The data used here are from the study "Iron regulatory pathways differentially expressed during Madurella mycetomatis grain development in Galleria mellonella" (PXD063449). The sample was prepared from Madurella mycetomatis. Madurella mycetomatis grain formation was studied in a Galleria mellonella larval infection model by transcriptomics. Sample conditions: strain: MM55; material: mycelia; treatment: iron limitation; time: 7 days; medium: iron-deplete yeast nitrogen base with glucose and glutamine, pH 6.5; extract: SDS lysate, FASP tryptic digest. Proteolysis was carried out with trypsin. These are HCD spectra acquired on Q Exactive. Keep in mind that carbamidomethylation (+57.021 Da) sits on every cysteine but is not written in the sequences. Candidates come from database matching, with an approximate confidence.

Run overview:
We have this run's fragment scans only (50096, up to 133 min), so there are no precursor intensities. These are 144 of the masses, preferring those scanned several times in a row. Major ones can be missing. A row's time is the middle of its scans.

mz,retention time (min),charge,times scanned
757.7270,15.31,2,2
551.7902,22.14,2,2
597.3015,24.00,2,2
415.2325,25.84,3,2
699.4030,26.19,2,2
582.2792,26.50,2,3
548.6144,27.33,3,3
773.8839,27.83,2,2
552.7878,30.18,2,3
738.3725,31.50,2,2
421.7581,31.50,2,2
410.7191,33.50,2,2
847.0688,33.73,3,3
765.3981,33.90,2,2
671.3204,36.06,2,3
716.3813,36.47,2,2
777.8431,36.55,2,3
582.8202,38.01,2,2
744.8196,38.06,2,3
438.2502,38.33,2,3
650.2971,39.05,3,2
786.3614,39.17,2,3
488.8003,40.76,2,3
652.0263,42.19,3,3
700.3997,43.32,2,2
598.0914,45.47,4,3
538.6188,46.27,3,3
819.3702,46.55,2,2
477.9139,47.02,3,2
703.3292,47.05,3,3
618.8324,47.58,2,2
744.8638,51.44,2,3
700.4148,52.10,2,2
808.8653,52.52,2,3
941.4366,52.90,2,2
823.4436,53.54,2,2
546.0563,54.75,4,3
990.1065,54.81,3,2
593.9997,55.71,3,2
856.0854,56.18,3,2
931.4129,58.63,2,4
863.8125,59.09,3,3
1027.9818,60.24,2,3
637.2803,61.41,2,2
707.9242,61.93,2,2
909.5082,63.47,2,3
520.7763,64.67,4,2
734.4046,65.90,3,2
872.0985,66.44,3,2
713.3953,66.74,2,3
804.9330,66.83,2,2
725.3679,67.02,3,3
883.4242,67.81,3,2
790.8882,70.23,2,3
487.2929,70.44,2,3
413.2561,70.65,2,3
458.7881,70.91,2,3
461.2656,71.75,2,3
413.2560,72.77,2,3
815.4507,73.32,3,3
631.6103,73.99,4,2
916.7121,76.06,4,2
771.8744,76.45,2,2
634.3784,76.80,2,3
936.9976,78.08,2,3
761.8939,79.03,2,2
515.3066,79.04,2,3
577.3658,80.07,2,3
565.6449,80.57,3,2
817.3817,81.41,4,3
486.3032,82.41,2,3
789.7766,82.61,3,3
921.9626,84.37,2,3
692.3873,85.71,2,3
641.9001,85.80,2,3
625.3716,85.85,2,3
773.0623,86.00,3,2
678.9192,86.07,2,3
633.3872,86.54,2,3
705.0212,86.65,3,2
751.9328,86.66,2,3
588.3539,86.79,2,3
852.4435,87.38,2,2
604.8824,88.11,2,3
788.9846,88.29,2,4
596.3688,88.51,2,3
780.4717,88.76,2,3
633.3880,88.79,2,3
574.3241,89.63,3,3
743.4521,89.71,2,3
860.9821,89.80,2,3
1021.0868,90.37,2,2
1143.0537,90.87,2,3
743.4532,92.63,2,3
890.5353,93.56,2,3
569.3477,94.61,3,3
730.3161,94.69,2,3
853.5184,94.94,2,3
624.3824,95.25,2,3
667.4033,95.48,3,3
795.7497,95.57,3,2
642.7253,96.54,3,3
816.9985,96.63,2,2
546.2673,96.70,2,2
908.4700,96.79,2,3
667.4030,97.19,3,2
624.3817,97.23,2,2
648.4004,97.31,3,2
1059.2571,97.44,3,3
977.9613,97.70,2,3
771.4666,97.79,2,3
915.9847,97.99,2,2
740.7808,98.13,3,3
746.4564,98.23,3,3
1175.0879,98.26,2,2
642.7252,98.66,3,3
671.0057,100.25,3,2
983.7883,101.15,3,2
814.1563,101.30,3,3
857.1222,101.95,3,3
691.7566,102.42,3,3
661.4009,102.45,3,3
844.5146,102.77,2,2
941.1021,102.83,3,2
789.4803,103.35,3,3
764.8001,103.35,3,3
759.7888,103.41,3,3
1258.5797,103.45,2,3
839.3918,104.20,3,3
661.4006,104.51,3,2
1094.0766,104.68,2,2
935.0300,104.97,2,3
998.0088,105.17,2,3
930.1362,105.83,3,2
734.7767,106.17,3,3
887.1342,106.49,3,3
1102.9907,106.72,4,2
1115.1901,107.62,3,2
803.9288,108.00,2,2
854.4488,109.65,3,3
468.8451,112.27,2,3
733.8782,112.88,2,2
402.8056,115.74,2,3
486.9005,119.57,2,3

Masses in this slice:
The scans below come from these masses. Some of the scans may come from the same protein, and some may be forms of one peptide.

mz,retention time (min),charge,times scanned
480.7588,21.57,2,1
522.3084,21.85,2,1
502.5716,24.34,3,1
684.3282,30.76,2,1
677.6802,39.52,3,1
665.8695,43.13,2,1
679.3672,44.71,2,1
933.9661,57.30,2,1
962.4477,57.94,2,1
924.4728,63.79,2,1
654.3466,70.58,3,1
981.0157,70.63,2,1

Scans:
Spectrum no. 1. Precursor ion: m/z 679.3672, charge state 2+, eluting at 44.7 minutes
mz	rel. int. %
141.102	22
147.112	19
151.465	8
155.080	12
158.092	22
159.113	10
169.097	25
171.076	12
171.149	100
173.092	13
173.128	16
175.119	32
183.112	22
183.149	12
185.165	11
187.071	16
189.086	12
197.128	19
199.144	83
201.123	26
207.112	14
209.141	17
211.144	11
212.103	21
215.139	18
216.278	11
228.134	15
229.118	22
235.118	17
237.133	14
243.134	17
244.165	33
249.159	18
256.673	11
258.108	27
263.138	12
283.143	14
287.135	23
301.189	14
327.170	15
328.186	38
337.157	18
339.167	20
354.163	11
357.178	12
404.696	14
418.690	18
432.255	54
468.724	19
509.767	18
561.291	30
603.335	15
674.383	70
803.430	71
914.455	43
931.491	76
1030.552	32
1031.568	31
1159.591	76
Sequence: VVEVQELEASVR, 99%
Annotation:
- 175.119: y1
- 432.255: y4
- 561.291: y5
- 674.383: y6
- 803.430: y7
- 931.491: y8
- 1030.552: y9
- 1159.591: y10
- 199.144: b2
- 328.186: b3
- 158.092: y1-17
- 914.455: y8-17
- 171.149: a2
- 201.123: internal VE-28
- 215.139: internal EL-28
- 228.134: internal VQ
- 229.118: internal VE
- 243.134: internal EL
- 258.108: internal QE
- 339.167: internal EVQ-18
- 357.178: internal EVQ

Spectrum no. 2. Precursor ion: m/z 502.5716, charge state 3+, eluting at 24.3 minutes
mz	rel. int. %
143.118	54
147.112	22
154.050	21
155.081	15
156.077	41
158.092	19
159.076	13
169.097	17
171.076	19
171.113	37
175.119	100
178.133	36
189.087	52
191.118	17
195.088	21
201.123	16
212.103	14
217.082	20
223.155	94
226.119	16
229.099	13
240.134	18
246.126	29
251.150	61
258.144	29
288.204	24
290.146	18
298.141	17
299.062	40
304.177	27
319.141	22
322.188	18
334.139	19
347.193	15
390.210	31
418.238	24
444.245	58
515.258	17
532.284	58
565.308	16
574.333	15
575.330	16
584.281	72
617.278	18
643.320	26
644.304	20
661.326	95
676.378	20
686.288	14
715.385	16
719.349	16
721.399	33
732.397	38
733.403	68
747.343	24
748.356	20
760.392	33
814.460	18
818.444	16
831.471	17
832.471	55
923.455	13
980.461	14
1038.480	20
Sequence: no reliable match
Some peaks fit a peptide that may have been co-isolated: HIAFDYVENKDR (3+, m/z 502.92): y1 175.119, b2 251.150, y2 290.146, b3 322.188, y3 418.238, y4 532.284, b5 584.281, y5 661.326, b6 747.343, y6 760.392, y7 923.455, y8 1038.480

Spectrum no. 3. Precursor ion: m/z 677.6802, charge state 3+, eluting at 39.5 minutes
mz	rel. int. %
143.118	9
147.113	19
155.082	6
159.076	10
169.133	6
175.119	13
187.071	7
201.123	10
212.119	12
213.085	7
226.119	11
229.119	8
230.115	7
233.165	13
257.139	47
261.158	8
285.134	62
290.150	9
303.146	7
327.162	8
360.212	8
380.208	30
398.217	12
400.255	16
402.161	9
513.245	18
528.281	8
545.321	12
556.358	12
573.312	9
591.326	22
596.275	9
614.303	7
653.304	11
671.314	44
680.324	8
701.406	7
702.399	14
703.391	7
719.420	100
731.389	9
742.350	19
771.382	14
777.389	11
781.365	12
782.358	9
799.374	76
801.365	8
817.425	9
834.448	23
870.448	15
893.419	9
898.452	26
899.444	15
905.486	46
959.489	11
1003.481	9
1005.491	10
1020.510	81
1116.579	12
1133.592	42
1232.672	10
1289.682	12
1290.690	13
Sequence: HFIDTGAGVIDADYRGPVK, 99%
Annotation:
- 147.113: y1
- 400.255: y4
- 556.358: y5
- 719.420: y6
- 360.212: y6^2
- 834.448: y7
- 905.486: y8
- 1020.510: y9
- 1133.592: y10
- 1232.672: y11
- 1289.682: y12
- 285.134: b2
- 398.217: b3
- 513.245: b4
- 671.314: b6
- 742.350: b7
- 799.374: b8
- 898.452: b9
- 893.419: b17^2
- 702.399: y6-17
- 1003.481: y9-17
- 1116.579: y10-17
- 380.208: b3-18
- 596.275: b5-18
- 653.304: b6-18
- 781.365: b8-18
- 257.139: a2
- 771.382: a8
- 870.448: a9
- 155.082: internal GP
- 159.076: internal TG
- 187.071: internal DA
- 201.123: internal ID-28
- 229.119: internal ID
- 230.115: internal TGA
- 233.165: internal FI-28
- 261.158: internal FI
- 1290.690: y12 isotope

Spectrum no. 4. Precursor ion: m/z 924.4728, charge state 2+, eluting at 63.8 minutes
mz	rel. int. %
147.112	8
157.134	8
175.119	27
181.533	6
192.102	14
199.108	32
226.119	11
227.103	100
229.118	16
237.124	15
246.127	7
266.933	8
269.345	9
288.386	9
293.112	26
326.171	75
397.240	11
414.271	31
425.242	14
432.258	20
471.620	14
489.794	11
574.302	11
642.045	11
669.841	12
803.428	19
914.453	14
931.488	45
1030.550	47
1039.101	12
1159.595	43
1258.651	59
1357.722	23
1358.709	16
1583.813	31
Relative to scan 1, this peptide measures about 490.21 Da heavier. Recurring here: that scan's y1, y4, y7, y8, y9 and y10.
Sequence: YTPEVVEVQELEASVR, 99%
Annotation:
- 175.119: y1
- 432.258: y4
- 803.428: y7
- 931.488: y8
- 1030.550: y9
- 1159.595: y10
- 1258.651: y11
- 1357.722: y12
- 1583.813: y14
- 914.453: y8-17
- 237.124: a2
- 199.108: internal TP
- 227.103: internal PE
- 229.118: internal EV
- 326.171: internal PEV
- 425.242: internal PEVV

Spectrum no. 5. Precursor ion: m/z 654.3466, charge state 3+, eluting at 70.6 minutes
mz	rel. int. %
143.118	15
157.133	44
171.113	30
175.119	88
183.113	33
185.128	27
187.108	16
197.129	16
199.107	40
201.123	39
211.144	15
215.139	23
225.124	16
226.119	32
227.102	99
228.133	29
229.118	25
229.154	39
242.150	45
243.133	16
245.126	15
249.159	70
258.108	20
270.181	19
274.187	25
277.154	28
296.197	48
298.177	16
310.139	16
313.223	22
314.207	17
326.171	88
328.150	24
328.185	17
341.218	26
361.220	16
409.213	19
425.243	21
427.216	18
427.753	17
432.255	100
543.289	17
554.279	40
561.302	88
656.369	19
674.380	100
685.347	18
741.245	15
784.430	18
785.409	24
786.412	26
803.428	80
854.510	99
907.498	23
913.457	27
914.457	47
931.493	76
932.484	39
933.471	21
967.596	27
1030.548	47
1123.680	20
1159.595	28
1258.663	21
Against scan 4, the neutral mass is about 113.09 Da heavier. The peaks in common include that scan's y1, y4, y7, y10 and y11.
Sequence: IYTPEVVEVQELEASVR, 99%
Annotation:
- 175.119: y1
- 274.187: y2
- 361.220: y3
- 432.255: y4
- 561.302: y5
- 674.380: y6
- 803.428: y7
- 1159.595: y10
- 1258.663: y11
- 277.154: b2
- 1030.548: b9
- 543.289: y5-18
- 656.369: y6-18
- 785.409: y7-18
- 914.457: y8-17
- 685.347: b6-18
- 784.430: b7-18
- 913.457: b8-18
- 249.159: a2
- 171.113: internal TP-28
- 187.108: internal SV
- 199.107: internal TP
- 201.123: internal EV-28
- 215.139: internal EL-28
- 225.124: internal EL-18
- 227.102: internal PE
- 228.133: internal VQ
- 229.118: internal EV
- 243.133: internal EL
- 258.108: internal QE
- 310.139: internal TPE-18
- 326.171: internal PEV
- 328.150: internal TPE
- 328.185: internal EVV
- 425.243: internal PEVV
- 427.216: internal TPEV
- 554.279: internal PEVVE

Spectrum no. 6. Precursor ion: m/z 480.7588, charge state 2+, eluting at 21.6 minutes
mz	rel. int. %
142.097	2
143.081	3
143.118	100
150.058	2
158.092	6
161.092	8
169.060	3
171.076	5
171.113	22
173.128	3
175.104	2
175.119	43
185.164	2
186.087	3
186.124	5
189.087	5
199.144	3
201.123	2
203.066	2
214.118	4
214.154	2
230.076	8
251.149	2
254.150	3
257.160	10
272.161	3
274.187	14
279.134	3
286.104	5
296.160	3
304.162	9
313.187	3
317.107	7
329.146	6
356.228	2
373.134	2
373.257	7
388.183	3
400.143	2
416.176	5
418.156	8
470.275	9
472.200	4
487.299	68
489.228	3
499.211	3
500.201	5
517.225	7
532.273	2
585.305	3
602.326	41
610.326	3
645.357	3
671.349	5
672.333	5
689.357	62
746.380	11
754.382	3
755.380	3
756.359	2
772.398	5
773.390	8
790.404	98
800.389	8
Sequence: GITSDNVVR, 99%
Annotation:
- 175.119: y1
- 274.187: y2
- 373.257: y3
- 487.299: y4
- 602.326: y5
- 689.357: y6
- 790.404: y7
- 171.113: b2
- 272.161: b3
- 158.092: y1-17
- 257.160: y2-17
- 356.228: y3-17
- 470.275: y4-17
- 585.305: y5-17
- 671.349: y6-18
- 672.333: y6-17
- 772.398: y7-18
- 254.150: b3-18
- 143.118: a2
- 161.092: internal TS-28
- 171.076: internal TS-18
- 186.124: internal NV-28
- 189.087: internal TS
- 199.144: internal VV
- 203.066: internal SD
- 214.118: internal NV
- 230.076: internal DN
- 313.187: internal NVV
- 317.107: internal SDN
- 329.146: internal DNV
- 416.176: internal SDNV
- 418.156: internal TSDN

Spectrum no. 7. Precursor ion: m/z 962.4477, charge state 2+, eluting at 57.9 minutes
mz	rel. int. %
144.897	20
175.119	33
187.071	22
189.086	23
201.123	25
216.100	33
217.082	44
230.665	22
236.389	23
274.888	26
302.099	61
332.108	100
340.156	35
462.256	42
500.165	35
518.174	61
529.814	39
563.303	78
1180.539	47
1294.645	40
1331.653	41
Sequence: TDDADLLESCLQTTDVK, 90%
Annotation:
- 462.256: y4
- 563.303: y5
- 1180.539: y10
- 217.082: b2
- 332.108: b3
- 518.174: b5
- 500.165: b5-18
- 189.086: a2
- 187.071: internal DA
- 302.099: internal DDA

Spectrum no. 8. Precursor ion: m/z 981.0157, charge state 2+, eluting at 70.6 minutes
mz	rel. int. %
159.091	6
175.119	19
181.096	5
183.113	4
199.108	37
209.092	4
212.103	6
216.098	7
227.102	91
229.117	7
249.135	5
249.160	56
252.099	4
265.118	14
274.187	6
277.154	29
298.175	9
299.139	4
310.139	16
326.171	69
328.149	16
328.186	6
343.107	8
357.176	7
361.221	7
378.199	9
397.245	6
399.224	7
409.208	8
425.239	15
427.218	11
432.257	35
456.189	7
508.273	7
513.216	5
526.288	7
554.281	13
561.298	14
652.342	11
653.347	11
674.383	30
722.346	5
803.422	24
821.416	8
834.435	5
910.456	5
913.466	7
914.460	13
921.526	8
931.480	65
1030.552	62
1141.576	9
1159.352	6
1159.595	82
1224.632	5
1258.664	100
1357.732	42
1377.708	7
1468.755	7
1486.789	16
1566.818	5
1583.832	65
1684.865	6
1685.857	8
The same neutral mass as scan 5, at another charge and at about the same time. The peaks in common include scan 5's y2, y3, y4, y5, y6, y7, y10 and y11.
Sequence: IYTPEVVEVQELEASVR, 99%
Annotation:
- 175.119: y1
- 274.187: y2
- 361.221: y3
- 432.257: y4
- 561.298: y5
- 674.383: y6
- 803.422: y7
- 1159.595: y10
- 1258.664: y11
- 1357.732: y12
- 1486.789: y13
- 1583.832: y14
- 1684.865: y15
- 277.154: b2
- 378.199: b3
- 931.480: b8
- 1030.552: b9
- 914.460: y8-17
- 1468.755: y13-18
- 1566.818: y14-17
- 834.435: y15-17^2
- 913.466: b8-18
- 1141.576: b10-17
- 249.160: a2
- 181.096: internal TP-18
- 199.108: internal TP
- 209.092: internal PE-18
- 227.102: internal PE
- 229.117: internal EV
- 265.118: internal YT
- 310.139: internal TPE-18
- 326.171: internal PEV
- 328.149: internal TPE
- 328.186: internal EVV
- 357.176: internal EVQ
- 425.239: internal PEVV
- 427.218: internal TPEV
- 554.281: internal PEVVE
- 653.347: internal PEVVEV
- 1685.857: y15 isotope

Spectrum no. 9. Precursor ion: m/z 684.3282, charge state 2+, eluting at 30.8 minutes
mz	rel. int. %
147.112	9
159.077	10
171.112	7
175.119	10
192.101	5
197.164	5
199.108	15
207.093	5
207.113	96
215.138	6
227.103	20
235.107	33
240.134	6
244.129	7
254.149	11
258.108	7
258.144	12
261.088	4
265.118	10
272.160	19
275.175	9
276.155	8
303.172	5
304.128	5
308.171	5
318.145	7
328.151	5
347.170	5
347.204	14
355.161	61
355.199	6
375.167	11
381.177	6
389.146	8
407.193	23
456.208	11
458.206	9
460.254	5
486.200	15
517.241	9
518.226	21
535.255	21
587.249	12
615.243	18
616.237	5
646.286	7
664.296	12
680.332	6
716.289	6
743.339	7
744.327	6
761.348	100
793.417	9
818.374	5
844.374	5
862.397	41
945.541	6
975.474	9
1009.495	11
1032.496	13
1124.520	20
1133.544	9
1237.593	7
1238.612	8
Sequence: AYTGLTPEQMEK, 99%
Annotation:
- 147.112: y1
- 276.155: y2
- 407.193: y3
- 535.255: y4
- 664.296: y5
- 761.348: y6
- 381.177: y6^2
- 862.397: y7
- 975.474: y8
- 1032.496: y9
- 1133.544: y10
- 235.107: b2
- 258.144: y2-18
- 517.241: y4-18
- 518.226: y4-17
- 646.286: y5-18
- 743.339: y6-18
- 744.327: y6-17
- 844.374: y7-18
- 318.145: b3-18
- 375.167: b4-18
- 207.113: a2
- 159.077: internal TG
- 171.112: internal GL
- 199.108: internal TP
- 215.138: internal LT
- 227.103: internal PE
- 254.149: internal TGL-18
- 258.108: internal EQ
- 261.088: internal ME
- 265.118: internal YT
- 272.160: internal TGL
- 328.151: internal TPE
- 355.161: internal PEQ
- 389.146: internal EQM
- 456.208: internal TPEQ
- 486.200: internal PEQM
- 615.243: internal PEQME

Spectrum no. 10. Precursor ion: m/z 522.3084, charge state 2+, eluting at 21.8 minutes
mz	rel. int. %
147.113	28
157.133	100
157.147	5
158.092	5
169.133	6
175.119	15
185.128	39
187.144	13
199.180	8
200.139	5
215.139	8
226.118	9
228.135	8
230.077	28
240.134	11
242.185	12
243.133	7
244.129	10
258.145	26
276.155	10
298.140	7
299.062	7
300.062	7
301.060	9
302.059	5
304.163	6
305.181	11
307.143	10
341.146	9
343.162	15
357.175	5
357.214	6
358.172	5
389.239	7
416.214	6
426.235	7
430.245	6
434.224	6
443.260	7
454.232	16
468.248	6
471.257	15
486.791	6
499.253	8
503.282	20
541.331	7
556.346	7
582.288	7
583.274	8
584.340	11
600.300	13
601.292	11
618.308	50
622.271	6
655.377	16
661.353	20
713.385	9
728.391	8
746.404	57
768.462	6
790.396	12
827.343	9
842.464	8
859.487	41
Sequence: ALLKDNLEK, 99%
Annotation:
- 147.113: y1
- 276.155: y2
- 389.239: y3
- 503.282: y4
- 618.308: y5
- 746.404: y6
- 859.487: y7
- 430.245: y7^2
- 486.791: y8^2
- 185.128: b2
- 541.331: b5
- 655.377: b6
- 768.462: b7
- 258.145: y2-18
- 600.300: y5-18
- 728.391: y6-18
- 842.464: y7-17
- 157.133: a2
- 200.139: internal NL-28
- 215.139: internal LE-28
- 228.135: internal NL
- 230.077: internal DN
- 242.185: internal LK
- 243.133: internal LE
- 244.129: internal KD
- 343.162: internal DNL
- 357.175: internal NLE
- 357.214: internal LKD
- 358.172: internal KDN
- 471.257: internal LKDN
Further peaks fit a co-eluting peptide: AALEGAVETGK (2+, m/z 523.28): y3 305.181, y4 434.224, y7 661.353, y8 790.396

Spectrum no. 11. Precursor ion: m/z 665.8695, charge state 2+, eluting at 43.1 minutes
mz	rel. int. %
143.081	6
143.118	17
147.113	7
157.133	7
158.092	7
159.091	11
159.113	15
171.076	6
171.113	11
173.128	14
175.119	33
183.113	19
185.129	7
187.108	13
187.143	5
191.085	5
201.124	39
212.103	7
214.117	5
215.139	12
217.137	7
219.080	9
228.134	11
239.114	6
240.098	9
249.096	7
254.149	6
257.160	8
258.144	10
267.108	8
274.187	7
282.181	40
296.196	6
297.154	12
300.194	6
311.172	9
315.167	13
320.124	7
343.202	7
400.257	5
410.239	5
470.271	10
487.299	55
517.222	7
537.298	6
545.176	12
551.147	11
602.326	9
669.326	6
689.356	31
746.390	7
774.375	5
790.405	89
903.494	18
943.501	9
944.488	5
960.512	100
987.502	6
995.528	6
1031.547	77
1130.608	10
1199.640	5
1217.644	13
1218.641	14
Compared with scan 6, this peptide measures about 370.22 Da heavier. Shared peaks include that scan's y1, y2, y4, y5, y6 and y7.
Sequence: ISVAGITSDNVVR, 99%
Annotation:
- 175.119: y1
- 274.187: y2
- 487.299: y4
- 602.326: y5
- 689.356: y6
- 790.405: y7
- 903.494: y8
- 960.512: y9
- 1031.547: y10
- 1130.608: y11
- 1217.644: y12
- 201.124: b2
- 300.194: b3
- 158.092: y1-17
- 257.160: y2-17
- 470.271: y4-17
- 1199.640: y12-18
- 183.113: b2-18
- 282.181: b3-18
- 410.239: b5-18
- 173.128: a2
- 143.118: internal VA-28
- 159.113: internal SV-28
- 171.113: internal VA
- 187.108: internal SV
- 187.143: internal IT-28
- 214.117: internal NV
- 215.139: internal IT
- 228.134: internal VAG
- 258.144: internal SVA
- 315.167: internal SVAG
- 1218.641: y12 isotope

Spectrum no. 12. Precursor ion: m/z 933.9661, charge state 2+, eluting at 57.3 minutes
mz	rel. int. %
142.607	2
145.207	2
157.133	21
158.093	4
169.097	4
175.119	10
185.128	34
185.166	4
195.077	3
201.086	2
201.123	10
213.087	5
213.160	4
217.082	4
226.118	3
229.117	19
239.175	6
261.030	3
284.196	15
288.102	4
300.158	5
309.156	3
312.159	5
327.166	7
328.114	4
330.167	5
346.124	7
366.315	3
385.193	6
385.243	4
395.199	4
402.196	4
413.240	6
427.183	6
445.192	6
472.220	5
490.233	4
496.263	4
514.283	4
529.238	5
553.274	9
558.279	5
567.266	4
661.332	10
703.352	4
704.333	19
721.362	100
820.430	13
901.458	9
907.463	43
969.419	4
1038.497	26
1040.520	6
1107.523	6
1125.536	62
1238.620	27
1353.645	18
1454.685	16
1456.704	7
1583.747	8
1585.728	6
Sequence: ALVETDISMSVPAGTYGR, 99%
Annotation:
- 175.119: y1
- 395.199: y3
- 553.274: y5
- 721.362: y7
- 820.430: y8
- 907.463: y9
- 1038.497: y10
- 1125.536: y11
- 1238.620: y12
- 1353.645: y13
- 1454.685: y14
- 1583.747: y15
- 185.128: b2
- 284.196: b3
- 413.240: b4
- 514.283: b5
- 158.093: y1-17
- 703.352: y7-18
- 704.333: y7-17
- 1107.523: y11-18
- 157.133: a2
- 385.243: a4
- 169.097: internal PA
- 185.166: internal LV-28
- 201.123: internal IS
- 213.160: internal LV
- 217.082: internal TD
- 226.118: internal PAG
- 229.117: internal VE
- 327.166: internal PAGT
- 328.114: internal ETD-18
- 330.167: internal VET
- 346.124: internal ETD
- 445.192: internal VETD
- 490.233: internal PAGTY

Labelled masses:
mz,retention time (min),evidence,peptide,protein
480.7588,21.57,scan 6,GITSDNVVR,Aspartate aminotransferase (A0A175WEB7)
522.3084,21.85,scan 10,ALLKDNLEK,Aspartate aminotransferase (A0A175WEB7)
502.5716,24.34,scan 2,unknown,-
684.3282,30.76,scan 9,AYTGLTPEQMEK,Aspartate aminotransferase (A0A175WEB7)
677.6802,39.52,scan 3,HFIDTGAGVIDADYRGPVK,Deoxyuridine 5'-triphosphate nucleotidohydrolase (A0A175W365)
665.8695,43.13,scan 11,ISVAGITSDNVVR,Aspartate aminotransferase (A0A175WEB7)
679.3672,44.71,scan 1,VVEVQELEASVR,Deoxyuridine 5'-triphosphate nucleotidohydrolase (A0A175W365)
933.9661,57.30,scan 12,ALVETDISMSVPAGTYGR,Deoxyuridine 5'-triphosphate nucleotidohydrolase (A0A175W365)
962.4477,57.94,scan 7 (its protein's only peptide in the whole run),TDDADLLESCLQTTDVK,U3 small nucleolar RNA-associated protein 5 (A0A175WJQ6) (rests on one peptide)
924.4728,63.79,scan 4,YTPEVVEVQELEASVR,Deoxyuridine 5'-triphosphate nucleotidohydrolase (A0A175W365)
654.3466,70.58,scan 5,IYTPEVVEVQELEASVR,Deoxyuridine 5'-triphosphate nucleotidohydrolase (A0A175W365)
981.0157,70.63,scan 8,IYTPEVVEVQELEASVR,Deoxyuridine 5'-triphosphate nucleotidohydrolase (A0A175W365)

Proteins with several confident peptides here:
- Scans 1, 3, 4, 5, 8 and 12: 5 peptides of Deoxyuridine 5'-triphosphate nucleotidohydrolase (MMYC01_206080, A0A175W365). These scans cover residues 80-97, 108-126 and 153-169 of its 180 residues.
- Scans 6, 9, 10 and 11: 4 peptides of Aspartate aminotransferase (MMYC01_201510, A0A175WEB7). These scans cover residues 347-355, 373-384 and 399-411 of its 421 residues.